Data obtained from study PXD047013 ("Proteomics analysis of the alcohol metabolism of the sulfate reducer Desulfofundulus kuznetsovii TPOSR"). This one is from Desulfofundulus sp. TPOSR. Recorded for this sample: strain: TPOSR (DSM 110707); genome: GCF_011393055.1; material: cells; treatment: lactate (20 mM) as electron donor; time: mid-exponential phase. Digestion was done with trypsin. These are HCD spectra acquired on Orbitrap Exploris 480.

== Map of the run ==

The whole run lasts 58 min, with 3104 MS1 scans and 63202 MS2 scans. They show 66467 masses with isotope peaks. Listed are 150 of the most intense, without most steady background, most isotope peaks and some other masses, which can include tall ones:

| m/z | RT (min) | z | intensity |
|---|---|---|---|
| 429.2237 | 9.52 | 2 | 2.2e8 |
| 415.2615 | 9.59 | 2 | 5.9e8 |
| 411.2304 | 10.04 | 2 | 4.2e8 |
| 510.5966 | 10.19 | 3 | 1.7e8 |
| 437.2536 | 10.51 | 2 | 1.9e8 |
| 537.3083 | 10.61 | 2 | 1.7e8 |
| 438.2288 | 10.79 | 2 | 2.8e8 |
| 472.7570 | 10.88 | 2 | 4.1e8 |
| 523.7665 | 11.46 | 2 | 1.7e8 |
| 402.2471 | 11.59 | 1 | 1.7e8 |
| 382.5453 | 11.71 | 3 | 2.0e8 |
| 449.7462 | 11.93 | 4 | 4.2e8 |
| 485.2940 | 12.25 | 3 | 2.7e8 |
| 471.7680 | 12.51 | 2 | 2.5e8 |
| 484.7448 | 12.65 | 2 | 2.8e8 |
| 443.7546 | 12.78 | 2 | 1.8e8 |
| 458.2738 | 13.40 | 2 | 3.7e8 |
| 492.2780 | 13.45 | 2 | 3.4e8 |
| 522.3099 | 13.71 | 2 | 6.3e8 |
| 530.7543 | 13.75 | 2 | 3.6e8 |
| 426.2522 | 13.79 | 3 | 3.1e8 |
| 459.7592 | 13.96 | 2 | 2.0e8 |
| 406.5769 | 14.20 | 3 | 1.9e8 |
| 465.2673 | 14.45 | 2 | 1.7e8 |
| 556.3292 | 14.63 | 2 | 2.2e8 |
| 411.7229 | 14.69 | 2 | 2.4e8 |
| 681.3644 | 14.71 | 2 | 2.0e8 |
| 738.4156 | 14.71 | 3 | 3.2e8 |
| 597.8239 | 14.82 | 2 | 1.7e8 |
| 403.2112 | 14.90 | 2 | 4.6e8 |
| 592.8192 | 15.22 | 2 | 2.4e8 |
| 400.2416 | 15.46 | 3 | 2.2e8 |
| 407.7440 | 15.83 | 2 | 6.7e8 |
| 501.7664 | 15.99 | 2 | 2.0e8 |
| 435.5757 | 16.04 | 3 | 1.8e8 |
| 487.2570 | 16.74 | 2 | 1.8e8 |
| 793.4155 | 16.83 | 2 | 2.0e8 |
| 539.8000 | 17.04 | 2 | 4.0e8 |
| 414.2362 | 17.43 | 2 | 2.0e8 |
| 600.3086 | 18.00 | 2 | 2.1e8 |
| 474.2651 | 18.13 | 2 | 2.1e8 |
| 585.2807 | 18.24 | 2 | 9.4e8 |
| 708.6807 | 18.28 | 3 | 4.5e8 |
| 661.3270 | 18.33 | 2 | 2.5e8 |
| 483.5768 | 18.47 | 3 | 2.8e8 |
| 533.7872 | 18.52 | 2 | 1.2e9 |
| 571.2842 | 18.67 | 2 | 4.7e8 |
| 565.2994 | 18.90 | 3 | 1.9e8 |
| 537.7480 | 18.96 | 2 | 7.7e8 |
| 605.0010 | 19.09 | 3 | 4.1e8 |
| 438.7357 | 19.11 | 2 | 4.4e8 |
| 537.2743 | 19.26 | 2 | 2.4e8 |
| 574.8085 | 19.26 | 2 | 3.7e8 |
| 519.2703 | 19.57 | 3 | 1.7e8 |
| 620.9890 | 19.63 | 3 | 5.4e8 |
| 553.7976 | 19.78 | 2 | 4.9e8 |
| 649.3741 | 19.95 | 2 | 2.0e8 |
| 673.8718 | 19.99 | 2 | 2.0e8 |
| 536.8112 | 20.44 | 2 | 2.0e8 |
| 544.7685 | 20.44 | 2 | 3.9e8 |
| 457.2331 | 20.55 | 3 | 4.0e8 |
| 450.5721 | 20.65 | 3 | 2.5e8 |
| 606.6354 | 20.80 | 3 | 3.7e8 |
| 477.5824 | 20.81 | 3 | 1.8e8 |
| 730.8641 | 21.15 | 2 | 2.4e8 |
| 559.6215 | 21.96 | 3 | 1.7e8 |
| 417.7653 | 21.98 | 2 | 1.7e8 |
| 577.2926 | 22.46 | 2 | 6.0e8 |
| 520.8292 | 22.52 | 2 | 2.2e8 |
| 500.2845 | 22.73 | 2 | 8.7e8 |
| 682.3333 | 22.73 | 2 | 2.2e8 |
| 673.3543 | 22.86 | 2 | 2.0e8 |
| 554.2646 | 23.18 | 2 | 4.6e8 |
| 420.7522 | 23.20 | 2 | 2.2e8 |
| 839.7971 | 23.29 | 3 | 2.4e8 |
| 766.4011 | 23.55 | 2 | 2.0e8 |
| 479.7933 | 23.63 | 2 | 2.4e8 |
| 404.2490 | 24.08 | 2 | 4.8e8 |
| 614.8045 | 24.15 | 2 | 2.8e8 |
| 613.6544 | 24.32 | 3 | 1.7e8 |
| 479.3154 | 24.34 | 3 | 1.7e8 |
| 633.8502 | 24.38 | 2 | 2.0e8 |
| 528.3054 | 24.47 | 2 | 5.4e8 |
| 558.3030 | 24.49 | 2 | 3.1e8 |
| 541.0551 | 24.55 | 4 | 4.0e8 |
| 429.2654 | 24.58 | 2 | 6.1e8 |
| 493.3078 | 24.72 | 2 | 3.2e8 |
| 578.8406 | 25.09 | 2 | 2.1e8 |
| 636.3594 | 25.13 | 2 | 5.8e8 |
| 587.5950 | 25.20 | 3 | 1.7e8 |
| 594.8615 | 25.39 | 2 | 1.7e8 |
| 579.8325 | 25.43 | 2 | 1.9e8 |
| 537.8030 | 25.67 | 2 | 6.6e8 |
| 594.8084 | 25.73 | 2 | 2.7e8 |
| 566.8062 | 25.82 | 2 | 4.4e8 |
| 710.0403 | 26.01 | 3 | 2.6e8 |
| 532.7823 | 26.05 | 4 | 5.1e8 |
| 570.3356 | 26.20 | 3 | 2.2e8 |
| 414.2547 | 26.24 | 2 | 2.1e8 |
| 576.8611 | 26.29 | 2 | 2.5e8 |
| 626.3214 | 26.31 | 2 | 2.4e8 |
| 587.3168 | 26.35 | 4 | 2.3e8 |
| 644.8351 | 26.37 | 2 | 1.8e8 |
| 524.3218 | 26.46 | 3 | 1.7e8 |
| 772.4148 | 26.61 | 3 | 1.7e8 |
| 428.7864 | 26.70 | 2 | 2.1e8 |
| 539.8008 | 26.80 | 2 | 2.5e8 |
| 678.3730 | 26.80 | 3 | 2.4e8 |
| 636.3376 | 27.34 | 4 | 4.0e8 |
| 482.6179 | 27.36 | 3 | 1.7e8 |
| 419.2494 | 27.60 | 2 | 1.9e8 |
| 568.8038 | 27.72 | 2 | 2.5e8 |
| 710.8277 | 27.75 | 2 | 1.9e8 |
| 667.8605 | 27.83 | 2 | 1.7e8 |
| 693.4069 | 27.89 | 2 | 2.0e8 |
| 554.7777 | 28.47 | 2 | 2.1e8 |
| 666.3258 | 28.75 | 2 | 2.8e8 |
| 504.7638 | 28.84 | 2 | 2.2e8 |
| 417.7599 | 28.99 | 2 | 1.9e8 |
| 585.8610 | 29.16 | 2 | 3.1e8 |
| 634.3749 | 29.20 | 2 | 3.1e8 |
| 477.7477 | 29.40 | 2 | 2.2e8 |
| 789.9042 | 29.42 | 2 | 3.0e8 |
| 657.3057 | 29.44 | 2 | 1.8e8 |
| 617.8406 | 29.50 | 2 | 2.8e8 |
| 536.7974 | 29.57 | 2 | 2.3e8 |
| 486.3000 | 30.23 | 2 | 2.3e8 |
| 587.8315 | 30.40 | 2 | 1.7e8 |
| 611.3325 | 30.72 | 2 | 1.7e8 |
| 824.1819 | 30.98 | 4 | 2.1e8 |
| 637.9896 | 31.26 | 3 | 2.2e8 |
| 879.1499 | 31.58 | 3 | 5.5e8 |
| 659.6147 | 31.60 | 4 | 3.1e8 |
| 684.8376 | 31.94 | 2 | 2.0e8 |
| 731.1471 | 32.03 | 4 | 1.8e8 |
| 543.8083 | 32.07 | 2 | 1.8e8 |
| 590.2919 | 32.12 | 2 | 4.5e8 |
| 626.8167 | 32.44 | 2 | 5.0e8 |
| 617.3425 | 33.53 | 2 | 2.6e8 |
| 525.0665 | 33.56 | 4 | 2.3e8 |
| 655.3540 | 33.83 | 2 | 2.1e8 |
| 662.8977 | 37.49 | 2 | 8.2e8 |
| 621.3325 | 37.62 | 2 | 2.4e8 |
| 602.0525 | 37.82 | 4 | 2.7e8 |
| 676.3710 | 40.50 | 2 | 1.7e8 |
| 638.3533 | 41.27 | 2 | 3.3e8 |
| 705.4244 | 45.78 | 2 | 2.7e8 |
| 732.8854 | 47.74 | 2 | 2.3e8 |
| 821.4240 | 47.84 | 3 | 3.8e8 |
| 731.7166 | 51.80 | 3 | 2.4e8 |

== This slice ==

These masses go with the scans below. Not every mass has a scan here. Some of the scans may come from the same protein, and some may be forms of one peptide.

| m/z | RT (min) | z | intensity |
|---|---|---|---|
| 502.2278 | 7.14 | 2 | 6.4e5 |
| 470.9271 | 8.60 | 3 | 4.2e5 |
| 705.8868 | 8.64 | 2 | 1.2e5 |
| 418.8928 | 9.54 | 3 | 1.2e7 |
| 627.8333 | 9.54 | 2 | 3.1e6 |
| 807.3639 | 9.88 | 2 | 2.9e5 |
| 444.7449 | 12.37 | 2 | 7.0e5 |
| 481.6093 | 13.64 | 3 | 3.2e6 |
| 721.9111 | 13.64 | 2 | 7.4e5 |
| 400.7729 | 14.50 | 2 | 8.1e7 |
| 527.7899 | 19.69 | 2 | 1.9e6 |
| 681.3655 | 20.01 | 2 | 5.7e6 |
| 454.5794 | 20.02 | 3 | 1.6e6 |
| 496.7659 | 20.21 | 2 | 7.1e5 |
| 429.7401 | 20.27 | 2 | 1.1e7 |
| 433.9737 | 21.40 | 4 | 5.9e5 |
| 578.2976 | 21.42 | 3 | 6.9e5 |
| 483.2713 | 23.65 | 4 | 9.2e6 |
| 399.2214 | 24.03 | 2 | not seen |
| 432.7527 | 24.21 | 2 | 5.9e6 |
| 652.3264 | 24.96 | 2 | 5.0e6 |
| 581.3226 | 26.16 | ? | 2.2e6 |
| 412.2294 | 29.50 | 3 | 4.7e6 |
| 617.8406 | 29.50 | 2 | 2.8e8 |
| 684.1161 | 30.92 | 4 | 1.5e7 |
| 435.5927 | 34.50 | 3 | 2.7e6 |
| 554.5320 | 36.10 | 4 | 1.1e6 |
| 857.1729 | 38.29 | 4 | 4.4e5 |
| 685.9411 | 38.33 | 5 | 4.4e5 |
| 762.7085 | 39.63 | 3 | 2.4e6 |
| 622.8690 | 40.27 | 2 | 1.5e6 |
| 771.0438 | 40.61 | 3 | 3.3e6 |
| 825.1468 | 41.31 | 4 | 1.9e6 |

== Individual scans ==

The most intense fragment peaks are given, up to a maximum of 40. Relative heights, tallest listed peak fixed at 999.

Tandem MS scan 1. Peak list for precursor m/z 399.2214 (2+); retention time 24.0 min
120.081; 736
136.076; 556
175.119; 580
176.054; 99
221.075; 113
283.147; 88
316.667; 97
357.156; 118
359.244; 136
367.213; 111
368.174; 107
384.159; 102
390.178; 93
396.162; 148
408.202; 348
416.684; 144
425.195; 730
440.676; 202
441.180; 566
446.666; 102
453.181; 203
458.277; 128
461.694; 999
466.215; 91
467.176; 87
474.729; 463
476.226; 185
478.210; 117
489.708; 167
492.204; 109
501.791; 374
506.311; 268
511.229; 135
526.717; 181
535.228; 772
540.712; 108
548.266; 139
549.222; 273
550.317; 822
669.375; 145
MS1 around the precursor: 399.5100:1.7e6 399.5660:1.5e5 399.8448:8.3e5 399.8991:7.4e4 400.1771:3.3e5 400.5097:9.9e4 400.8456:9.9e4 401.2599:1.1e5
Fragment annotation: 175.119 is y1 +R; 359.244 is y3 +LA; 506.311 is y4 +F; 669.375 is y5 +Y; 120.081 is immonium F; 136.076 is immonium Y
Shortlist:
1) GAYFLAR	0.98
Protein: Putrescine aminotransferase (SAMN02745219_02967, A0A1M6KTR8, Desulfofundulus thermosubterraneus)

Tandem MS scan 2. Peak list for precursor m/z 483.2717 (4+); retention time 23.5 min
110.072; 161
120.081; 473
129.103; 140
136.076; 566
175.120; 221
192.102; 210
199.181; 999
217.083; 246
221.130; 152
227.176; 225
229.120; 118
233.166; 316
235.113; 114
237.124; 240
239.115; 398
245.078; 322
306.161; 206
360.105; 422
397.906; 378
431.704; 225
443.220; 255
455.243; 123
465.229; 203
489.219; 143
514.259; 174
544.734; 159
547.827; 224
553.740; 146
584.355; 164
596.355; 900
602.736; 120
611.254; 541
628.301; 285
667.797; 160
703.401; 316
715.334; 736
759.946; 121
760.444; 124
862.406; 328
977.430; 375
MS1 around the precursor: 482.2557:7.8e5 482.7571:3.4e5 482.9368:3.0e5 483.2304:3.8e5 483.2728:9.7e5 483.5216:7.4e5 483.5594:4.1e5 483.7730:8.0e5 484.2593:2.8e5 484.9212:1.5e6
Fragment annotation: -
Shortlist: no confident match

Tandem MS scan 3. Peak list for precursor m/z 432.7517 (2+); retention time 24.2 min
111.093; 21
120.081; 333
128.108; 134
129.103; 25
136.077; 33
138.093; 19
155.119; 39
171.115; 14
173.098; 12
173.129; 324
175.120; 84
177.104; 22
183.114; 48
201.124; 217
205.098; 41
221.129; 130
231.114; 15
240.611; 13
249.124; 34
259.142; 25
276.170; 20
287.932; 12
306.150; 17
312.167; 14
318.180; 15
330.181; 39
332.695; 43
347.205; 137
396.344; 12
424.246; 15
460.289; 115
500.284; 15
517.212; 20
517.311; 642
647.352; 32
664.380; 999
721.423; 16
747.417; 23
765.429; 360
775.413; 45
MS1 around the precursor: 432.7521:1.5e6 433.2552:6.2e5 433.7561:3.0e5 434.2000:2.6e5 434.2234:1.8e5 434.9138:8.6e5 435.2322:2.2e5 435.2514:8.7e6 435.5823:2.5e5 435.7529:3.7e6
Fragment annotation: 175.120 is y1 +R; 276.170 is y2 +T; 347.205 is y3 +A; 460.289 is y4 +L; 517.311 is y5 +G; 664.380 is y6 +F; 332.695 is y6(2+); 765.429 is y7 +T; 201.124 is b2 +VT; 259.142 is y2-NH3; 647.352 is y6-NH3; 747.417 is y7-H2O; 183.114 is b2-H2O; 330.181 is b3-H2O; 500.284 is b5-H2O; 173.129 is a2; 171.115 is internal-GL; 177.104 is internal-FG-CO; 205.098 is internal-FG; 221.129 is internal-TF-CO; 231.114 is internal-TF-H2O; 249.124 is internal-TF; 318.180 is internal-FGL; 120.081 is immonium F
Shortlist:
1) VTFGLATR	0.99
Protein: Putrescine aminotransferase (SAMN02745219_02967, A0A1M6KTR8, Desulfofundulus thermosubterraneus)

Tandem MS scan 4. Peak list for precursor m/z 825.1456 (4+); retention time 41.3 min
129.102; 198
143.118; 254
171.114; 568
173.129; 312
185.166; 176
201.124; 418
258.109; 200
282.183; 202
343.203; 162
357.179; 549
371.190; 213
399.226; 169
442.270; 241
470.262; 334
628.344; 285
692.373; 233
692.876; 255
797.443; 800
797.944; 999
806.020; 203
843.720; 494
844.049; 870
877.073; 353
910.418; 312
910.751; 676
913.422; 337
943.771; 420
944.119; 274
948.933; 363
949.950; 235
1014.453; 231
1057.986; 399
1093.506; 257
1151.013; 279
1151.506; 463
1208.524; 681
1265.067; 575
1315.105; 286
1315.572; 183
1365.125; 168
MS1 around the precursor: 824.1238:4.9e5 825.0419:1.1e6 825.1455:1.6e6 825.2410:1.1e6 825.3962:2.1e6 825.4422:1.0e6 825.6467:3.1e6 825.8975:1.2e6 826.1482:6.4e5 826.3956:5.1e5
Fragment annotation: -
Shortlist: unassigned

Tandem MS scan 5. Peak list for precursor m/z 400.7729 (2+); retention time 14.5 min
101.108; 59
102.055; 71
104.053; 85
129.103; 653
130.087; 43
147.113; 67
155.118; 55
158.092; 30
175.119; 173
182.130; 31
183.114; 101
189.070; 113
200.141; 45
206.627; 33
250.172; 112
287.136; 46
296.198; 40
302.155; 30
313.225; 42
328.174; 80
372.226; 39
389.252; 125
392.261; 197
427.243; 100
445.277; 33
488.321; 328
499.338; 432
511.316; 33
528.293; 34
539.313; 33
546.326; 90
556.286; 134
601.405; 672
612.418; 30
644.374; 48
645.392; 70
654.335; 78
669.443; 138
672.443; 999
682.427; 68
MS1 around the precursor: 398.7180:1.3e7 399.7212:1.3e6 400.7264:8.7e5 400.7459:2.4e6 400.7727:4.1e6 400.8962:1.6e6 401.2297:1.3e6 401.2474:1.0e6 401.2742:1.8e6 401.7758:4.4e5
Fragment annotation: 175.119 is y1 +R; 389.252 is y3 +TL; 488.321 is y4 +V; 601.405 is y5 +I; 672.443 is y6 +A; 200.141 is b2 +KA; 313.225 is b3 +I; 158.092 is y1-NH3; 372.226 is y3-NH3; 182.130 is b2-H2O; 183.114 is b2-NH3; 296.198 is b3-NH3; 101.108 is a1; 392.261 is parent-NH3(2+)
Shortlist:
1) KAIVTLR	0.99
Protein: Large ribosomal subunit protein uL23 (rplW, A0A1M6G810, Desulfofundulus thermosubterraneus)
Looks chimeric with: GRNVEVTNALK, 3+, precursor 400.90. Ions: 147.113 is y1; 328.174 is b3; 427.243 is b4; 445.277 is y4; 546.326 is y5; 556.286 is b5; 645.392 is y6

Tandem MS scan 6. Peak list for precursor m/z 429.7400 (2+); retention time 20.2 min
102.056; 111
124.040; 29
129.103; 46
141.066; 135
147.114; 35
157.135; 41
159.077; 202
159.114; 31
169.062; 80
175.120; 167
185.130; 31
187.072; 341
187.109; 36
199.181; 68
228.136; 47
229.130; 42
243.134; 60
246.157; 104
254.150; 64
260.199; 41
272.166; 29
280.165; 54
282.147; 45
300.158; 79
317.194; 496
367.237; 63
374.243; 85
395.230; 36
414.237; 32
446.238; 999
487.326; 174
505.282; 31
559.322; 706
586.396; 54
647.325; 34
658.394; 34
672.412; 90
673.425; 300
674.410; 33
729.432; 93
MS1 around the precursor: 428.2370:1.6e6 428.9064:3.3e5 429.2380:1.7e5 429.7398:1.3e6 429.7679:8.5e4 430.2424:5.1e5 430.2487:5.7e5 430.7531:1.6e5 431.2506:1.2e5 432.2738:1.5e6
Fragment annotation: 175.120 is y1 +R; 246.157 is y2 +A; 317.194 is y3 +A; 446.238 is y4 +E; 559.322 is y5 +L; 280.165 is y5(2+); 672.412 is y6 +L; 729.432 is y7 +G; 187.072 is b2 +EG; 300.158 is b3 +L; 229.130 is y2-NH3; 169.062 is b2-H2O; 282.147 is b3-H2O; 395.230 is b4-H2O; 102.056 is a1; 159.077 is a2; 243.134 is internal-LE
Shortlist:
1) EGLLEAAR	0.99
Protein: TldD protein (SAMN02745219_01738, A0A1M6GHM3, Desulfofundulus thermosubterraneus)

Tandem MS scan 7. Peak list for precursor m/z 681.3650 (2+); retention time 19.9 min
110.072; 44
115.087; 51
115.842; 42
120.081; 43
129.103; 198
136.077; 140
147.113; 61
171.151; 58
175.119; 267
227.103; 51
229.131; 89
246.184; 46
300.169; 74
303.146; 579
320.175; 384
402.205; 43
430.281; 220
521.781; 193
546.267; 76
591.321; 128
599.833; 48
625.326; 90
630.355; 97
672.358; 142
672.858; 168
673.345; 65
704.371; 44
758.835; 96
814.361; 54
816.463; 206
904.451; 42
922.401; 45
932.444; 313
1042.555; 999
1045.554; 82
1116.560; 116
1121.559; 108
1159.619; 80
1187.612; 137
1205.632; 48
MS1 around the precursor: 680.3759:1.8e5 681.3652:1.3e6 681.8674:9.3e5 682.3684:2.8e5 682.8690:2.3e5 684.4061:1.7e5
Fragment annotation: 175.119 is y1 +R; 430.281 is y4 +IAA; 630.355 is y6 +AE; 816.463 is y8 +SV; 1042.555 is y10 +PE; 521.781 is y10(2+); 599.833 is y11(2+) +R; 320.175 is b2 +YR; 546.267 is b4 +PE; 402.205 is b7(2+) +SVA; 932.444 is b8 +E; 1116.560 is b10 +IA; 1187.612 is b11 +A; 229.131 is y2-NH3; 300.169 is y3-NH3; 591.321 is y11-NH3(2+); 303.146 is b2-NH3; 904.451 is a8; 1159.619 is a11; 672.358 is parent-H2O(2+); 672.858 is parent-NH3(2+); 227.103 is internal-PE; 136.077 is immonium Y
Shortlist:
1) YRPESVAEIAAR	0.99
Protein: TldD protein (SAMN02745219_01738, A0A1M6GHM3, Desulfofundulus thermosubterraneus)

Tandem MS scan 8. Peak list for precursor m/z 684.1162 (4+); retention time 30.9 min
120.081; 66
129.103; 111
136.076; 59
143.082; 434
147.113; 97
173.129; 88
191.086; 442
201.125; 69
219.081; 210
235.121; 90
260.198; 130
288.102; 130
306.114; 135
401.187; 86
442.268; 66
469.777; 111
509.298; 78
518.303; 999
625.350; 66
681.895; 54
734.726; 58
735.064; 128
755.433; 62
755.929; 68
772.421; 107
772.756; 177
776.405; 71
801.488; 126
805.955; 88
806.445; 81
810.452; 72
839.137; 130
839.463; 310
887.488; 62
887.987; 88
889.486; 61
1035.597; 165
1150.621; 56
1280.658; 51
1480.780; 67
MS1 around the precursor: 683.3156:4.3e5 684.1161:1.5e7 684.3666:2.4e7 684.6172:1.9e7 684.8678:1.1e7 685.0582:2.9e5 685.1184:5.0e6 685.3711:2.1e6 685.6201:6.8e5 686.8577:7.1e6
Fragment annotation: 147.113 is y1 +K; 260.198 is y2 +I; 801.488 is y7; 469.777 is y8(2+) +H; 1035.597 is y9 +P; 518.303 is y9(2+); 1150.621 is y10 +D; 625.350 is y11(2+) +V; 681.895 is y12(2+) +I; 755.433 is y13(2+) +F; 805.955 is y14(2+) +T; 887.488 is y15(2+) +Y; 734.726 is y19(3+); 772.421 is y20(3+) +L; 839.137 is y22(3+) +SL; 219.081 is b2 +SM; 306.114 is b3 +S; 129.103 is y1-H2O; 509.298 is y9-H2O(2+); 288.102 is b3-H2O; 401.187 is b4-H2O; 191.086 is a2; 173.129 is internal-SL-CO; 201.125 is internal-SL; 235.121 is internal-PH; 120.081 is immonium F; 136.076 is immonium Y; 735.064 is y19(3+) 13C; 755.929 is y13(2+) 13C; 772.756 is y20(3+) 13C; 887.987 is y15(2+) 13C
Shortlist:
1) SMSLLADNKYTFIVDPHANKVEIK	0.99
Protein: Large ribosomal subunit protein uL23 (rplW, A0A1M6G810, Desulfofundulus thermosubterraneus)

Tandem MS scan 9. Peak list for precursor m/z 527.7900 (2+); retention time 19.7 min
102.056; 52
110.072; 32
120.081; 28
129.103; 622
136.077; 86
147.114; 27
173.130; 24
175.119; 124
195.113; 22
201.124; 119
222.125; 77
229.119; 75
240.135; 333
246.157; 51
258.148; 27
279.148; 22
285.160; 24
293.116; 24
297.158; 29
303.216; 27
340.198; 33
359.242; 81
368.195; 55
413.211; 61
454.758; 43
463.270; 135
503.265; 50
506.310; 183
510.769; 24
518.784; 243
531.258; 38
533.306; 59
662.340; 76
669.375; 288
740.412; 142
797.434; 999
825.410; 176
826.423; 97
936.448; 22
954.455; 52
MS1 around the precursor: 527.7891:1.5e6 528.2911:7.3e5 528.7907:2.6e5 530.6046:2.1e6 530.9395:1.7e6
Compared with scan 1, this peptide measures about 257.14 Da heavier. Shared peaks include that scan's y1, y3, y4 and y5.
Fragment annotation: 175.119 is y1 +R; 246.157 is y2 +A; 359.242 is y3 +L; 506.310 is y4 +F; 669.375 is y5 +Y; 740.412 is y6 +A; 797.434 is y7 +G; 463.270 is y8(2+) +K; 258.148 is b2 +EK; 454.758 is y8-NH3(2+); 240.135 is b2-H2O; 297.158 is b3-H2O; 368.195 is b4-H2O; 531.258 is b5-H2O; 102.056 is a1; 518.784 is parent-H2O(2+); 120.081 is immonium F; 136.077 is immonium Y
Shortlist:
1) EKGAYFLAR	0.99
Protein: Putrescine aminotransferase (SAMN02745219_02967, A0A1M6KTR8, Desulfofundulus thermosubterraneus)

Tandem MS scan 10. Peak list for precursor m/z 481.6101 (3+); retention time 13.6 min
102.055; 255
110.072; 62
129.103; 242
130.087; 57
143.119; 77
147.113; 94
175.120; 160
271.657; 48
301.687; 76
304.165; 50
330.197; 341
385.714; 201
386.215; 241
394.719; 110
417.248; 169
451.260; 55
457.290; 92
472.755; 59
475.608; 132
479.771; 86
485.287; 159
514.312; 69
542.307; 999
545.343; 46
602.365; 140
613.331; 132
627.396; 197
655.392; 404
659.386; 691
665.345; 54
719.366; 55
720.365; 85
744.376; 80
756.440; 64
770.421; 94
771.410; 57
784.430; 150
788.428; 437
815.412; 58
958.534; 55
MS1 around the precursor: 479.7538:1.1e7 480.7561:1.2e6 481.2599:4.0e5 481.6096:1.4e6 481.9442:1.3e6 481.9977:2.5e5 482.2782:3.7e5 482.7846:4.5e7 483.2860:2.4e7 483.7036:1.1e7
Fragment annotation: 175.120 is y1 +R; 304.165 is y2 +E; 417.248 is y3 +I; 545.343 is y4 +K; 602.365 is y5 +G; 301.687 is y5(2+); 659.386 is y6 +G; 330.197 is y6(2+); 788.428 is y7 +E; 394.719 is y7(2+); 451.260 is y8(2+) +L; 958.534 is y9 +G; 479.771 is y9(2+); 386.215 is b4; 485.287 is b5 +V; 542.307 is b6 +G; 271.657 is b6(2+); 655.392 is b7 +L; 784.430 is b8 +E; 770.421 is y7-H2O; 771.410 is y7-NH3; 385.714 is y7-H2O(2+); 457.290 is a5; 514.312 is a6; 627.396 is a7; 756.440 is a8; 475.608 is parent-H2O(3+); 102.055 is immonium E
Shortlist:
1) RATGVGLEGGKIER	0.99
Protein: TldD protein (SAMN02745219_01738, A0A1M6GHM3, Desulfofundulus thermosubterraneus)

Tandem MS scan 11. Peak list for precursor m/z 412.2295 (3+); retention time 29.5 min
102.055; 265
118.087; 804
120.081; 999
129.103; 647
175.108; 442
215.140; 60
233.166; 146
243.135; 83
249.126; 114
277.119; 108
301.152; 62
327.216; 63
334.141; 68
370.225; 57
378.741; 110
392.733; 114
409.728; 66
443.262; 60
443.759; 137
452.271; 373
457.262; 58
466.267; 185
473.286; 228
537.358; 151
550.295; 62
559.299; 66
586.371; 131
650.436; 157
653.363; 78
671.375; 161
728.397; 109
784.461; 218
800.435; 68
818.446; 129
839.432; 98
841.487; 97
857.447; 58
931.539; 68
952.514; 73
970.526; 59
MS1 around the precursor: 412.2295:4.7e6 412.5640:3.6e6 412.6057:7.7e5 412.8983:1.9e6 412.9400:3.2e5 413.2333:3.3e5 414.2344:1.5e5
Fragment annotation: 118.087 is y1 +V; 175.108 is y2 +G; 301.152 is b3 +KGD; 671.375 is b6 +KIE; 784.461 is b7 +L; 392.733 is b7(2+); 466.267 is b8(2+) +F; 559.299 is b10(2+) +EG; 653.363 is b6-H2O; 457.262 is b8-H2O(2+); 550.295 is b10-H2O(2+); 215.140 is internal-IE-CO; 243.135 is internal-IE; 249.126 is internal-FE-CO; 277.119 is internal-FE; 334.141 is internal-FEG; 102.055 is immonium E; 120.081 is immonium F
Shortlist:
1) KGDKIELFEGV	0.99
Protein: Large ribosomal subunit protein uL23 (rplW, A0A1M6G810, Desulfofundulus thermosubterraneus)

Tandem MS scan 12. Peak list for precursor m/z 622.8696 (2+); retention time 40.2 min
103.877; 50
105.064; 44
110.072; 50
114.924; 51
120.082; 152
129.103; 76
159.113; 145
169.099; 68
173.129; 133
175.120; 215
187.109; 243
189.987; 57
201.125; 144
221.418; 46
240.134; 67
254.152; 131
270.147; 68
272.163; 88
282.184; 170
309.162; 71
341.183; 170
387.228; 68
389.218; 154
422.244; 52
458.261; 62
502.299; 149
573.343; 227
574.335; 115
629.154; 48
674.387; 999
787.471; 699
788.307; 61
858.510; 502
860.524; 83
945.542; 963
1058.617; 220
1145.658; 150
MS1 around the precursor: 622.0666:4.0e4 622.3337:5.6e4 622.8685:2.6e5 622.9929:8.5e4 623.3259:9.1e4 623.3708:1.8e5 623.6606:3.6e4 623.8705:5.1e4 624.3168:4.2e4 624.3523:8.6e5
Fragment annotation: 175.120 is y1 +R; 389.218 is y3 +VD; 502.299 is y4 +L; 573.343 is y5 +A; 674.387 is y6 +T; 787.471 is y7 +I; 858.510 is y8 +A; 945.542 is y9 +S; 1058.617 is y10 +L; 1145.658 is y11 +S; 187.109 is b2 +VS; 387.228 is b4 +LS; 458.261 is b5 +A; 169.099 is b2-H2O; 282.184 is b3-H2O; 159.113 is a2; 173.129 is internal-SL-CO; 201.125 is internal-SL; 254.152 is internal-LSA-H2O; 272.163 is internal-LSA
Shortlist:
1) VSLSAITALVDR	0.99
Protein: DNA-binding transcriptional regulator, MarR family (SAMN02745219_02163, A0A1M6I0H4, Desulfofundulus thermosubterraneus)

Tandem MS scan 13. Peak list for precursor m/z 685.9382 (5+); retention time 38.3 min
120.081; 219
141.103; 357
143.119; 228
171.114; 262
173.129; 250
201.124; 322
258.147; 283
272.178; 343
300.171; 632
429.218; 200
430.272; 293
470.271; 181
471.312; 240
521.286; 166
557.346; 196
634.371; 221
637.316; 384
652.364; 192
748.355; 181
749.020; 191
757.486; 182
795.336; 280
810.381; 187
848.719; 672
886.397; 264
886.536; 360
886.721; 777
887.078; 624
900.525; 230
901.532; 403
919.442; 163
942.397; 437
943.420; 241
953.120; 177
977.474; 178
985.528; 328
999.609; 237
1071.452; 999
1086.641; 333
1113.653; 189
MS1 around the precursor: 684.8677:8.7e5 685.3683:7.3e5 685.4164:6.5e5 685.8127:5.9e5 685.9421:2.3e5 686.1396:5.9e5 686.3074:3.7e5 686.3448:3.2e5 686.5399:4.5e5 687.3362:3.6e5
Fragment annotation: -
Shortlist: not identified

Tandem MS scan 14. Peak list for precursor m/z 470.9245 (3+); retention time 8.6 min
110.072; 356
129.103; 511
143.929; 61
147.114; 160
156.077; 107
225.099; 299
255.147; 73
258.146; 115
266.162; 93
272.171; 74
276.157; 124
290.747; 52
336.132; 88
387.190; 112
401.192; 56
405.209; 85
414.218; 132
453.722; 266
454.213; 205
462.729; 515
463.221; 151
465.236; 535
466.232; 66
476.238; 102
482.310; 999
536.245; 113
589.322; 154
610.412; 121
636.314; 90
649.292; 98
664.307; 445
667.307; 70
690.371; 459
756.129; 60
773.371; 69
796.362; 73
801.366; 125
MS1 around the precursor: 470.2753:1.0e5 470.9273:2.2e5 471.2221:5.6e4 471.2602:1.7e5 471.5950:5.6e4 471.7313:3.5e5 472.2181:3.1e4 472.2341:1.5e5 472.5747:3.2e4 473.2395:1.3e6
Fragment annotation: 272.171 is y2 +PR; 482.310 is y4 +PI; 610.412 is y5 +K; 536.245 is b4; 664.307 is b5 +Q; 801.366 is b6 +H; 401.192 is b6(2+); 465.236 is b7(2+) +K; 255.147 is y2-NH3; 636.314 is a5; 773.371 is a6; 266.162 is internal-HK; 110.072 is immonium H
Shortlist:
1) RESYQHKPIPR	0.90
Protein: TldD protein (SAMN02745219_01738, A0A1M6GHM3, Desulfofundulus thermosubterraneus)

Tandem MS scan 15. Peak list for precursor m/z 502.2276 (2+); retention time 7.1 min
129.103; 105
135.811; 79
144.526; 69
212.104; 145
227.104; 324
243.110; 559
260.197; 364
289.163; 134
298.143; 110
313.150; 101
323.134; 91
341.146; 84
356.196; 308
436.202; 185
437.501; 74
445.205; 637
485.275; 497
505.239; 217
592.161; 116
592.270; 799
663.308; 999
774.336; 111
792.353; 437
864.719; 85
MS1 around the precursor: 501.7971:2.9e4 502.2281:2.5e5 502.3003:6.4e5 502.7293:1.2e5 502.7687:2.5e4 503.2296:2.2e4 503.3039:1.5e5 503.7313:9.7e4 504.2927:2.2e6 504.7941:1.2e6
Fragment annotation: 289.163 is y3 +GGR; 505.239 is y5 +SE; 592.270 is y6 +S; 663.308 is y7 +A; 792.353 is y8 +E; 445.205 is y9(2+) +P; 212.104 is b3 +GGP; 341.146 is b4 +E; 774.336 is y8-H2O; 436.202 is y9-H2O(2+); 323.134 is b4-H2O; 313.150 is a4; 227.104 is internal-PE; 298.143 is internal-PEA
Shortlist:
1) GGPEASSEGGR	0.99
Protein: DNA-binding transcriptional regulator, MarR family (SAMN02745219_02163, A0A1M6I0H4, Desulfofundulus thermosubterraneus)

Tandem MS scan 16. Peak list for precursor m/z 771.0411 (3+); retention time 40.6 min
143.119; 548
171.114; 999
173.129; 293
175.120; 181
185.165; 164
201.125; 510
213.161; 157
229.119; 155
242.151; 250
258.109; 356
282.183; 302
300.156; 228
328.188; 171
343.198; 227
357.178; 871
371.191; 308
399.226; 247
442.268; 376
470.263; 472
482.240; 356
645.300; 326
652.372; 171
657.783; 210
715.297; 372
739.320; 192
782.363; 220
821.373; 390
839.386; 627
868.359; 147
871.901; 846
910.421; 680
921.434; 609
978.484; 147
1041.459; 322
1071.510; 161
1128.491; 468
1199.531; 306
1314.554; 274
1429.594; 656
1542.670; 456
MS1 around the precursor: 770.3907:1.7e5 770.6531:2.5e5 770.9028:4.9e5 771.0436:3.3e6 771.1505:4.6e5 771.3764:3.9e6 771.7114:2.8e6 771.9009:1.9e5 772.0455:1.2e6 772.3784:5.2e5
Fragment annotation: -
Shortlist: no peptide assigned

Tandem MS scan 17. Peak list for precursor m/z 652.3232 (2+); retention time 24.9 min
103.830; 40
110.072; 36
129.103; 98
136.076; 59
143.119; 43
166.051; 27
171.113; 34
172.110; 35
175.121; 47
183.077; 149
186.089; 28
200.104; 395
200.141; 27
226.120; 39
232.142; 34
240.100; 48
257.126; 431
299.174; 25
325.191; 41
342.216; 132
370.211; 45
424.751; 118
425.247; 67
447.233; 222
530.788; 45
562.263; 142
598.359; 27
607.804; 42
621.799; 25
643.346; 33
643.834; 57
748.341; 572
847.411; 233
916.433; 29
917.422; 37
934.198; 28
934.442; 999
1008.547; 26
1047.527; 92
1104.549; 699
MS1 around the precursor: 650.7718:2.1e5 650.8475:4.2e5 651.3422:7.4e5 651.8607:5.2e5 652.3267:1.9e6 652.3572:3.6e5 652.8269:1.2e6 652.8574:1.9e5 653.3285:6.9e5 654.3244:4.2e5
Fragment annotation: 175.121 is y1 +R; 232.142 is y2 +G; 447.233 is y4 +SQ; 562.263 is y5 +D; 748.341 is y6 +W; 847.411 is y7 +V; 934.442 is y8 +S; 1047.527 is y9 +I; 1104.549 is y10 +G; 200.104 is b2 +AQ; 257.126 is b3 +G; 370.211 is b4 +I; 916.433 is y8-H2O; 917.422 is y8-NH3; 607.804 is y11-H2O(2+); 183.077 is b2-NH3; 240.100 is b3-NH3; 172.110 is a2; 342.216 is a4; 143.119 is internal-GI-CO; 171.113 is internal-GI; 186.089 is internal-QG; 299.174 is internal-QGI
Shortlist:
1) AQGISVWDSQGR	0.90
Protein: Putrescine aminotransferase (SAMN02745219_02967, A0A1M6KTR8, Desulfofundulus thermosubterraneus)

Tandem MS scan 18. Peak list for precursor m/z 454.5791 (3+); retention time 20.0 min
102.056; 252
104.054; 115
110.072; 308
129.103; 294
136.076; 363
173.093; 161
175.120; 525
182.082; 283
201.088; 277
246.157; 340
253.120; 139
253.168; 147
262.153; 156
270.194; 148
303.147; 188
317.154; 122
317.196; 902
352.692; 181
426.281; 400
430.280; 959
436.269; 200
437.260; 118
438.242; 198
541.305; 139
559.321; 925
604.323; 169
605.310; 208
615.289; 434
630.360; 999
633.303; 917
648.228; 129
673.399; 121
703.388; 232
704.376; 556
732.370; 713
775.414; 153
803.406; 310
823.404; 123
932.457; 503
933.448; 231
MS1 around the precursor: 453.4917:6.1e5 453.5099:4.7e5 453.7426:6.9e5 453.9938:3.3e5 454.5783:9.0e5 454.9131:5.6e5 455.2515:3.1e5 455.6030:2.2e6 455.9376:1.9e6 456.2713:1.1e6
The same neutral mass as scan 7, in a different charge state and at about the same time. Recurring here: scan 7's b8, y1, y4 and y6.
Fragment annotation: 175.120 is y1 +R; 246.157 is y2 +A; 317.196 is y3 +A; 430.280 is y4 +I; 559.321 is y5 +E; 630.360 is y6 +A; 633.303 is b5; 317.154 is b5(2+); 732.370 is b6 +V; 803.406 is b7 +A; 932.457 is b8 +E; 541.305 is y5-H2O; 303.147 is b2-NH3; 615.289 is b5-H2O; 605.310 is a5; 704.376 is a6; 775.414 is a7; 173.093 is internal-AE-CO; 201.088 is internal-AE; 102.056 is immonium E; 136.076 is immonium Y
Shortlist:
1) YRPESVAEIAAR	0.99
Protein: TldD protein (SAMN02745219_01738, A0A1M6GHM3, Desulfofundulus thermosubterraneus)

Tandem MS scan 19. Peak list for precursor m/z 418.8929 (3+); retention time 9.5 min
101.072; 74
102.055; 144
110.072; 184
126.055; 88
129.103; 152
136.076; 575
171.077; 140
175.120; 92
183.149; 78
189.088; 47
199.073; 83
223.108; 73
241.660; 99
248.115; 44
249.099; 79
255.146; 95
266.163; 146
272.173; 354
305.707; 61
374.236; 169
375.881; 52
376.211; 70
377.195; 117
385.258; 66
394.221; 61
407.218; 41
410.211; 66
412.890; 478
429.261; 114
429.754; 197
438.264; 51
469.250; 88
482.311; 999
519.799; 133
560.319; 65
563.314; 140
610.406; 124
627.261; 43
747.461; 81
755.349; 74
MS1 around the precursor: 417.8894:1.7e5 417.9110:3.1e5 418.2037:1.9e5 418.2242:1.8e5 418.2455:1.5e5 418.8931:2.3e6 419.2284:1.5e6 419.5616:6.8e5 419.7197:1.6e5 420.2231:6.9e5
Relative to scan 14, the neutral mass is about 156.09 Da lighter. Shared peaks include that scan's y2, y4 and y5.
Fragment annotation: 175.120 is y1 +R; 272.173 is y2 +P; 385.258 is y3 +I; 482.311 is y4 +P; 241.660 is y4(2+); 610.406 is y5 +K; 305.707 is y5(2+); 747.461 is y6 +H; 374.236 is y6(2+); 438.264 is y7(2+) +Q; 519.799 is y8(2+) +Y; 563.314 is y9(2+) +S; 375.881 is y9(3+); 255.146 is y2-NH3; 429.754 is y7-NH3(2+); 199.073 is b2-H2O; 627.261 is b5-H2O; 755.349 is b6-H2O; 102.055 is a1; 189.088 is a2; 412.890 is parent-H2O(3+); 266.163 is internal-HK; 394.221 is internal-QHK; 101.072 is immonium Q; 110.072 is immonium H; 136.076 is immonium Y; 376.211 is y9(3+) 13C
Shortlist:
1) ESYQHKPIPR	0.99
Protein: TldD protein (SAMN02745219_01738, A0A1M6GHM3, Desulfofundulus thermosubterraneus)

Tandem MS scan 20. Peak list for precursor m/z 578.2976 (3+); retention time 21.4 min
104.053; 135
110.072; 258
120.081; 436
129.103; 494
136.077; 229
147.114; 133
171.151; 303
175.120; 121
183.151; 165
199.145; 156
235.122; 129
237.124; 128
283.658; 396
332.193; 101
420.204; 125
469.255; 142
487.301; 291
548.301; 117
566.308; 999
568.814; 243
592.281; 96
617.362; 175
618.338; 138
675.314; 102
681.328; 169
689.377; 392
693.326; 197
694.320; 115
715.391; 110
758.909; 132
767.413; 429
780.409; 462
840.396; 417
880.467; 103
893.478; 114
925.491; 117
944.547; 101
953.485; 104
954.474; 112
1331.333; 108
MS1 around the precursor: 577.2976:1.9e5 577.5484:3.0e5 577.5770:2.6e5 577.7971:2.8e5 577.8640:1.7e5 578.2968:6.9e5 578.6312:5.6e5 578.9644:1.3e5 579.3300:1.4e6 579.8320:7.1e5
Fragment annotation: 147.114 is y1 +K; 332.193 is y3 +AN; 469.255 is y4 +H; 566.308 is y5 +P; 283.658 is y5(2+); 681.328 is y6 +D; 780.409 is y7 +V; 893.478 is y8 +I; 592.281 is b5; 693.326 is b6 +T; 840.396 is b7 +F; 953.485 is b8 +I; 129.103 is y1-H2O; 675.314 is b6-H2O; 925.491 is a8; 235.122 is internal-PH; 420.204 is internal-PHAN; 110.072 is immonium H; 120.081 is immonium F; 136.077 is immonium Y
Shortlist:
1) ADNKYTFIVDPHANK	0.99
Protein: Large ribosomal subunit protein uL23 (rplW, A0A1M6G810, Desulfofundulus thermosubterraneus)

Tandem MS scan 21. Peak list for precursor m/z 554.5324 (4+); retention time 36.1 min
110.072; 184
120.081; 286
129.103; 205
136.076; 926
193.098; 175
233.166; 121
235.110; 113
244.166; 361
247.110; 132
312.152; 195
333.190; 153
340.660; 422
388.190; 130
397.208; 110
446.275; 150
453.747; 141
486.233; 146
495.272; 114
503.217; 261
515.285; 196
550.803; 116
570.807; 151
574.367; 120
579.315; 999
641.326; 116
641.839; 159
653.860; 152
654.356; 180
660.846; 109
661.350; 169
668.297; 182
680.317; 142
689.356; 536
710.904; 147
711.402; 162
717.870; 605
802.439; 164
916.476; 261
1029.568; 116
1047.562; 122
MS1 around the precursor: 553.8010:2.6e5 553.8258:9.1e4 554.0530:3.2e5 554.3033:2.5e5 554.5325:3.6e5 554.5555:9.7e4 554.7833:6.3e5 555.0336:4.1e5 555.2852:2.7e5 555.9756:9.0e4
Fragment annotation: 244.166 is y2 +PK; 495.272 is y4 +NH; 689.356 is y6 +GH; 802.439 is y7 +L; 916.476 is y8 +N; 1029.568 is y9 +L; 515.285 is y9(2+); 550.803 is y10(2+) +A; 579.315 is y11(2+) +G; 660.846 is y12(2+) +Y; 717.870 is y14(2+) +GG; 668.297 is b5; 129.103 is y1-H2O; 570.807 is y11-NH3(2+); 388.190 is b3-H2O; 503.217 is b4-H2O; 110.072 is immonium H; 120.081 is immonium F; 136.076 is immonium Y; 661.350 is y12(2+) 13C
Shortlist:
1) EYLDFLGGYGALNLGHNHPK	0.99
Protein: Putrescine aminotransferase (SAMN02745219_02967, A0A1M6KTR8, Desulfofundulus thermosubterraneus)
Looks chimeric with: RAEEHGIIFLDEIDKIASR, 4+, precursor 553.80. Ions: 333.190 is y3; 446.275 is y4; 486.233 is b4; 574.367 is y5; 680.317 is b6

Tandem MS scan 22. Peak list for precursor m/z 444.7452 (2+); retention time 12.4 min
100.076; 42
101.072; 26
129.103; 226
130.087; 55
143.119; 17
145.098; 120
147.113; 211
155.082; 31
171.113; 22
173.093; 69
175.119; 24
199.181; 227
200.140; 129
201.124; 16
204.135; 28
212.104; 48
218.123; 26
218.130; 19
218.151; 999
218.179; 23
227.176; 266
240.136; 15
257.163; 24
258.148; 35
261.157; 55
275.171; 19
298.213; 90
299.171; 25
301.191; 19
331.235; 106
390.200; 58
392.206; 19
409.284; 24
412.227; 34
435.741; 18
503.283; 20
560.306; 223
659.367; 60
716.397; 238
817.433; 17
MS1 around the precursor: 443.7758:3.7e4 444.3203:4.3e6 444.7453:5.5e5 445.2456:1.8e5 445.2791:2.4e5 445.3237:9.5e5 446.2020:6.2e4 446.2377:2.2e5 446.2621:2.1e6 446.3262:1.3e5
Fragment annotation: 147.113 is y1 +K; 204.135 is y2 +G; 261.157 is y3 +G; 390.200 is y4 +E; 503.283 is y5 +L; 560.306 is y6 +G; 716.397 is y8 +GV; 173.093 is b2 +AT; 129.103 is y1-H2O; 130.087 is y1-NH3; 155.082 is b2-H2O; 212.104 is b3-H2O; 145.098 is a2; 435.741 is parent-H2O(2+); 240.136 is internal-TGV-H2O; 258.148 is internal-TGV
Shortlist:
1) ATGVGLEGGK	0.99
Protein: TldD protein (SAMN02745219_01738, A0A1M6GHM3, Desulfofundulus thermosubterraneus)

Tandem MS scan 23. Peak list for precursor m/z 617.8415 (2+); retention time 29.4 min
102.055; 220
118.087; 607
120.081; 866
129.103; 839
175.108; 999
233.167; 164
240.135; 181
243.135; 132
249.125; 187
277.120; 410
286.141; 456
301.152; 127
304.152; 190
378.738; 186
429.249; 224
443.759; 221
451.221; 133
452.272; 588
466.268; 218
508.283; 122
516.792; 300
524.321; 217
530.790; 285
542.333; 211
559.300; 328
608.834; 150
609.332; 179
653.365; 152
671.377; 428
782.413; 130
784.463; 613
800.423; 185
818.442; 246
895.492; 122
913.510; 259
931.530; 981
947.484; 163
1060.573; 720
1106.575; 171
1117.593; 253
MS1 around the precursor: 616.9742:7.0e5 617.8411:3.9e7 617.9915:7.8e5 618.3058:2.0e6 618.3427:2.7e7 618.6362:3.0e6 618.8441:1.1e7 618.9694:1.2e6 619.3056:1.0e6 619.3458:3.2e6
Same neutral mass as scan 11, at another charge and at about the same time. The peaks in common include scan 11's b3, b6, b7, b8(2+), b10(2+), y1 and y2.
Fragment annotation: 118.087 is y1 +V; 175.108 is y2 +G; 304.152 is y3 +E; 451.221 is y4 +F; 1106.575 is y10; 301.152 is b3 +KGD; 429.249 is b4 +K; 542.333 is b5 +I; 671.377 is b6 +E; 784.463 is b7 +L; 931.530 is b8 +F; 466.268 is b8(2+); 1060.573 is b9 +E; 530.790 is b9(2+); 1117.593 is b10 +G; 559.300 is b10(2+); 286.141 is y3-H2O; 524.321 is b5-H2O; 653.365 is b6-H2O; 913.510 is b8-H2O; 608.834 is parent-H2O(2+); 609.332 is parent-NH3(2+); 243.135 is internal-IE; 249.125 is internal-FE-CO; 277.120 is internal-FE; 102.055 is immonium E; 120.081 is immonium F
Shortlist:
1) KGDKIELFEGV	0.99
Protein: Large ribosomal subunit protein uL23 (rplW, A0A1M6G810, Desulfofundulus thermosubterraneus)

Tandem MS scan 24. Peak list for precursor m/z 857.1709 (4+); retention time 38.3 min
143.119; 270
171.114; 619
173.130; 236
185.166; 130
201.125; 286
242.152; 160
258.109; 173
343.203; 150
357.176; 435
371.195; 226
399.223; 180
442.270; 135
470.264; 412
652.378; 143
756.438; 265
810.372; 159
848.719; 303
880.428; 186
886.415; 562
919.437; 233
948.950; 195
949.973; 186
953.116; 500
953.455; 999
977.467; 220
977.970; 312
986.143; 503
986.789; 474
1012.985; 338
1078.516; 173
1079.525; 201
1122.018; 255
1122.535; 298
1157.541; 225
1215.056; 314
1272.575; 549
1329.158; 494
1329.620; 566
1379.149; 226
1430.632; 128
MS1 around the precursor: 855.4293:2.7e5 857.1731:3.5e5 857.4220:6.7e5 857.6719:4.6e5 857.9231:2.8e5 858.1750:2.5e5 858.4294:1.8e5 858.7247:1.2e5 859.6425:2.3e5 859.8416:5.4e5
Fragment annotation: -
Shortlist: unassigned

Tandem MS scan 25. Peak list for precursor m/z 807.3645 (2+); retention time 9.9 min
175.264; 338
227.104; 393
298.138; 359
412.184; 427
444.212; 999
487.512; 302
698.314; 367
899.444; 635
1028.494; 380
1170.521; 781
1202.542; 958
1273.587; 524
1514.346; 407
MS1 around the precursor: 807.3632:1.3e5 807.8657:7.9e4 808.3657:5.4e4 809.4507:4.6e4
Against scan 15, this peptide measures about 610.27 Da heavier. Shifted by that mass: that scan's y3 to 899.444 (y9 here), y6 to 1202.542 (y12 here), y7 to 1273.587 (y13 here).
Fragment annotation: 444.212 is y4; 899.444 is y9; 1028.494 is y10 +E; 1202.542 is y12 +SS; 1273.587 is y13 +A; 412.184 is b5; 1170.521 is b13; 698.314 is b15(2+) +PQ; 227.104 is internal-PE
Shortlist:
1) GGPEASSEGGRNAPQAE	0.90
Protein: DNA-binding transcriptional regulator, MarR family (SAMN02745219_02163, A0A1M6I0H4, Desulfofundulus thermosubterraneus)

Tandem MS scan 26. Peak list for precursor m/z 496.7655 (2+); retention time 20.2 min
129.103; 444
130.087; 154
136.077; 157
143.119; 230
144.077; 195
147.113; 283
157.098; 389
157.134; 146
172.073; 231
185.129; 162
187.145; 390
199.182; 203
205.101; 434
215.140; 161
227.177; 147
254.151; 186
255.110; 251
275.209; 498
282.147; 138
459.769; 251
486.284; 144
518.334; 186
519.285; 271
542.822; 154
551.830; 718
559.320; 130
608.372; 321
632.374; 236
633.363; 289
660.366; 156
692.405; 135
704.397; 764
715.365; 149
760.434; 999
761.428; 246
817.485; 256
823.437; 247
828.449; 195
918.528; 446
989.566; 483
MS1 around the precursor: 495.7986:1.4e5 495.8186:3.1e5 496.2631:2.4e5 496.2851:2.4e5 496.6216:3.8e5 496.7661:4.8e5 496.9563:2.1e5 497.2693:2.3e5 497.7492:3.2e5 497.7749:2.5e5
Fragment annotation: 519.285 is y5; 632.374 is y6 +L; 760.434 is y8 +GA; 205.101 is a2
Shortlist:
1) TMGALSVTGR	0.90
Protein: Putrescine aminotransferase (SAMN02745219_02967, A0A1M6KTR8, Desulfofundulus thermosubterraneus)
Looks chimeric with: NGTILATIADKDKK, 3+, precursor 496.62. Ions: 147.113 is y1; 172.073 is b2; 275.209 is y2; 518.334 is y4; 704.397 is y6; 918.528 is y8; 989.566 is y9

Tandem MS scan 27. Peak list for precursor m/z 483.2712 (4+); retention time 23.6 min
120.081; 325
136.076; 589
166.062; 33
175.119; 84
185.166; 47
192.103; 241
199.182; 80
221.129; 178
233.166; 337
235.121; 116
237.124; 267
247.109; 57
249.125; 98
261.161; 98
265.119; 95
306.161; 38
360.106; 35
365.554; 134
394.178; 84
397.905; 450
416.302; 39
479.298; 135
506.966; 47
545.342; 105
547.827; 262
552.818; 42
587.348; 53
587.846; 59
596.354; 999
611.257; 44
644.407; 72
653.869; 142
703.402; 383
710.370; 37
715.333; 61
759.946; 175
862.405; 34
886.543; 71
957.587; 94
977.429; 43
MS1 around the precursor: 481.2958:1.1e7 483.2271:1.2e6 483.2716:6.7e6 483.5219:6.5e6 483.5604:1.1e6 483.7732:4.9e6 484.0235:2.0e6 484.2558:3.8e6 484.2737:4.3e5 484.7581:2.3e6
Fragment annotation: 545.342 is y4; 644.407 is y5 +V; 886.543 is y7 +NK; 957.587 is y8 +A; 479.298 is y8(2+); 547.827 is y9(2+) +H; 365.554 is y9(3+); 596.354 is y10(2+) +P; 397.905 is y10(3+); 653.869 is y11(2+) +D; 703.402 is y12(2+) +V; 759.946 is y13(2+) +I; 506.966 is y13(3+); 265.119 is b2 +YT; 587.348 is y10-H2O(2+); 587.846 is y10-NH3(2+); 247.109 is b2-H2O; 394.178 is b3-H2O; 237.124 is a2; 221.129 is internal-TF-CO; 233.166 is internal-FI-CO; 235.121 is internal-PH; 249.125 is internal-TF; 261.161 is internal-FI; 306.161 is internal-PHA; 120.081 is immonium F; 136.076 is immonium Y
Shortlist:
1) YTFIVDPHANKVEIK[Formyl]K	0.50
2) YTFIVDPHANKVEIKK[Formyl]	0.40
Protein: Large ribosomal subunit protein uL23 (rplW, A0A1M6G810, Desulfofundulus thermosubterraneus)

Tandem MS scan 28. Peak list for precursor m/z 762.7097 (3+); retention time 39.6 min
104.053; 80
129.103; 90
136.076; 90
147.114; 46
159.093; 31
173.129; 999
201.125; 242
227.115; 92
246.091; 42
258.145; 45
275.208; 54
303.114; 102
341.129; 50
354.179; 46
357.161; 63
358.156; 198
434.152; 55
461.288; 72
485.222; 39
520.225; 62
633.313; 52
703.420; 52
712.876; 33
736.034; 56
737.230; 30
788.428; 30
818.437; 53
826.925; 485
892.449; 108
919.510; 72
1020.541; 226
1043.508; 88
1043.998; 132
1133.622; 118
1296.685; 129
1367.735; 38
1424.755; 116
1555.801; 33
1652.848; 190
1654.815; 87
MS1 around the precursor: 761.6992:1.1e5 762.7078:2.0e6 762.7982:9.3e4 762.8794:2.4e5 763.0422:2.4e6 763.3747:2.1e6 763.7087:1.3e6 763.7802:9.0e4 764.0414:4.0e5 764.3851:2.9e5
Fragment annotation: 147.114 is y1 +K; 275.208 is y2 +K; 461.288 is y3 +W; 703.420 is y5 +EI; 818.437 is y6 +D; 1020.541 is y8 +TT; 1133.622 is y9 +I; 1296.685 is y10 +Y; 1367.735 is y11 +A; 1424.755 is y12 +G; 712.876 is y12(2+); 1043.508 is y19(2+); 201.125 is b2 +SL; 258.145 is b3 +G; 129.103 is y1-H2O; 354.179 is b5-H2O; 173.129 is a2; 104.053 is immonium M; 136.076 is immonium Y; 159.093 is immonium W
Shortlist:
1) SLGGGM[Oxidation]M[Oxidation]PVGAYITTDEIWKK	0.90
Protein: Putrescine aminotransferase (SAMN02745219_02967, A0A1M6KTR8, Desulfofundulus thermosubterraneus)

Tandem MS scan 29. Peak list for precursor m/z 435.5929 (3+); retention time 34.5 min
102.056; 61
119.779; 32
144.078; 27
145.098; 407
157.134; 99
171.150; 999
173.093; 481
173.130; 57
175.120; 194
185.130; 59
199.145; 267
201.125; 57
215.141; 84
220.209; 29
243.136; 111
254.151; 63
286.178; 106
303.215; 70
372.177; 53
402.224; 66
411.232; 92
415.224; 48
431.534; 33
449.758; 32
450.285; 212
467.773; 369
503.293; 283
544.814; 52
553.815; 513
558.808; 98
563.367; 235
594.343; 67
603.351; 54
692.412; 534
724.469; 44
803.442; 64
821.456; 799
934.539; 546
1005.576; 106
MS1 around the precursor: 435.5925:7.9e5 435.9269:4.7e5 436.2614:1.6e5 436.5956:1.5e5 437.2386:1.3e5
Fragment annotation: 175.120 is y1 +R; 303.215 is y2 +K; 450.285 is y3 +F; 563.367 is y4 +I; 692.412 is y5 +E; 821.456 is y6 +E; 411.232 is y6(2+); 934.539 is y7 +L; 467.773 is y7(2+); 1005.576 is y8 +A; 503.293 is y8(2+); 553.815 is y9(2+) +T; 603.351 is y10(2+) +V; 199.145 is b2 +VV; 803.442 is y6-H2O; 402.224 is y6-H2O(2+); 544.814 is y9-H2O(2+); 594.343 is y10-H2O(2+); 171.150 is a2; 145.098 is internal-TA-CO; 157.134 is internal-AL-CO; 173.093 is internal-TA; 173.130 is internal-VT-CO; 185.130 is internal-AL; 201.125 is internal-VT; 215.141 is internal-LE-CO; 243.136 is internal-LE; 286.178 is internal-TAL; 372.177 is internal-LEE; 102.056 is immonium E
Shortlist:
1) VVTALEEIFKR	0.99
Protein: Putrescine aminotransferase (SAMN02745219_02967, A0A1M6KTR8, Desulfofundulus thermosubterraneus)

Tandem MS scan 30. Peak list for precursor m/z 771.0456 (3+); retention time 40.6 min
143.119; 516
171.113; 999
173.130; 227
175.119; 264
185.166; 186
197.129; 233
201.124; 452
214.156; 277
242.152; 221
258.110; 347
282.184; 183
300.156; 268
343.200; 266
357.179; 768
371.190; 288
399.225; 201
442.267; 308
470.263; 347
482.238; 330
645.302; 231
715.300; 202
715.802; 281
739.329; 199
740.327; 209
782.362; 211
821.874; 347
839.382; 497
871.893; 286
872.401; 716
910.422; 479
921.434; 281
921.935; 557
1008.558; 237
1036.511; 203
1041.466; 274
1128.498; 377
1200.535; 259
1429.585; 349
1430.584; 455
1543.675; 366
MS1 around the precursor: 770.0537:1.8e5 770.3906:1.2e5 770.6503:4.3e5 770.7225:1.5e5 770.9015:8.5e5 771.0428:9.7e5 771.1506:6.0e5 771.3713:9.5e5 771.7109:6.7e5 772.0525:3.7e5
Fragment annotation: -
Shortlist: unidentified

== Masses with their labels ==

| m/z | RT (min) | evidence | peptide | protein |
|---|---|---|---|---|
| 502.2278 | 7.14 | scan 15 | GGPEASSEGGR | DNA-binding transcriptional regulator, MarR family (A0A1M6I0H4) |
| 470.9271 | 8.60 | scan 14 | RESYQHKPIPR | TldD protein (A0A1M6GHM3) |
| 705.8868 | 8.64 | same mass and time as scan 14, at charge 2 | RESYQHKPIPR | TldD protein (A0A1M6GHM3) |
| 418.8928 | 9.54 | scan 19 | ESYQHKPIPR | TldD protein (A0A1M6GHM3) |
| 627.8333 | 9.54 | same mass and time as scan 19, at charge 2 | ESYQHKPIPR | TldD protein (A0A1M6GHM3) |
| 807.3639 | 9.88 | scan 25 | GGPEASSEGGRNAPQAE | DNA-binding transcriptional regulator, MarR family (A0A1M6I0H4) |
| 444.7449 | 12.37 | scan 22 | ATGVGLEGGK | TldD protein (A0A1M6GHM3) |
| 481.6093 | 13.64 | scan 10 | RATGVGLEGGKIER | TldD protein (A0A1M6GHM3) |
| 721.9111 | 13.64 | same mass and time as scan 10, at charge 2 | RATGVGLEGGKIER | TldD protein (A0A1M6GHM3) |
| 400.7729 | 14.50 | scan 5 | KAIVTLR | rplW |
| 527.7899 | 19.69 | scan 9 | EKGAYFLAR | Putrescine aminotransferase (A0A1M6KTR8) |
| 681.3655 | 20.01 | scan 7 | YRPESVAEIAAR | TldD protein (A0A1M6GHM3) |
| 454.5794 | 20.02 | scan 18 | YRPESVAEIAAR | TldD protein (A0A1M6GHM3) |
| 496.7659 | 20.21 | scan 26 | TMGALSVTGR | Putrescine aminotransferase (A0A1M6KTR8) |
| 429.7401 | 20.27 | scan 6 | EGLLEAAR | TldD protein (A0A1M6GHM3) |
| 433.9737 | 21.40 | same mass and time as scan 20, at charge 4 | ADNKYTFIVDPHANK | rplW |
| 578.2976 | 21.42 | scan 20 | ADNKYTFIVDPHANK | rplW |
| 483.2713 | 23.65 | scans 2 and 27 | YTFIVDPHANKVEIK[Formyl]K (site uncertain) | rplW |
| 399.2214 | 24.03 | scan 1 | GAYFLAR | Putrescine aminotransferase (A0A1M6KTR8) |
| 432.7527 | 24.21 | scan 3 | VTFGLATR | Putrescine aminotransferase (A0A1M6KTR8) |
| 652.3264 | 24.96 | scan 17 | AQGISVWDSQGR | Putrescine aminotransferase (A0A1M6KTR8) |
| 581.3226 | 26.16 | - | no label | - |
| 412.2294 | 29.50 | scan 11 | KGDKIELFEGV | rplW |
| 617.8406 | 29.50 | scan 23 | KGDKIELFEGV | rplW |
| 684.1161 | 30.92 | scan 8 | SMSLLADNKYTFIVDPHANKVEIK | rplW |
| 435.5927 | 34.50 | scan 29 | VVTALEEIFKR | Putrescine aminotransferase (A0A1M6KTR8) |
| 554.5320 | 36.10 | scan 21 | EYLDFLGGYGALNLGHNHPK | Putrescine aminotransferase (A0A1M6KTR8) |
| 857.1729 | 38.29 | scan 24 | no label | - |
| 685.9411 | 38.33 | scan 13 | no label | - |
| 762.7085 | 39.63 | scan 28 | SLGGGM[Oxidation]M[Oxidation]PVGAYITTDEIWKK | Putrescine aminotransferase (A0A1M6KTR8) |
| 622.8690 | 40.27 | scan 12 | VSLSAITALVDR | DNA-binding transcriptional regulator, MarR family (A0A1M6I0H4) |
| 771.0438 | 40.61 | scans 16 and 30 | no label | - |
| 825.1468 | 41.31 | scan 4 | no label | - |

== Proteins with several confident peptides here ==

- Scans 1, 3, 9, 17, 21, 26, 28 and 29: 8 peptides of Putrescine aminotransferase (SAMN02745219_02967, A0A1M6KTR8, Desulfofundulus thermosubterraneus). These scans cover residues 57-88, 166-175, 278-298, 341-349, 384-391 and 439-449 of its 472 residues.
- Scans 5, 8, 11, 20, 23 and 27: 5 peptides of Large ribosomal subunit protein uL23 (rplW, A0A1M6G810, Desulfofundulus thermosubterraneus). These scans cover residues 17-41 and 78-95 of its 95 residues.
- Scans 6, 7, 10, 14, 18, 19 and 22: 6 peptides of TldD protein (SAMN02745219_01738, A0A1M6GHM3, Desulfofundulus thermosubterraneus). These scans cover residues 30-43, 73-80, 203-214 and 334-344 of its 472 residues.
- Scans 12, 15 and 25: 3 peptides of DNA-binding transcriptional regulator, MarR family (SAMN02745219_02163, A0A1M6I0H4, Desulfofundulus thermosubterraneus). These scans cover residues 59-70 and 155-171 of its 171 residues.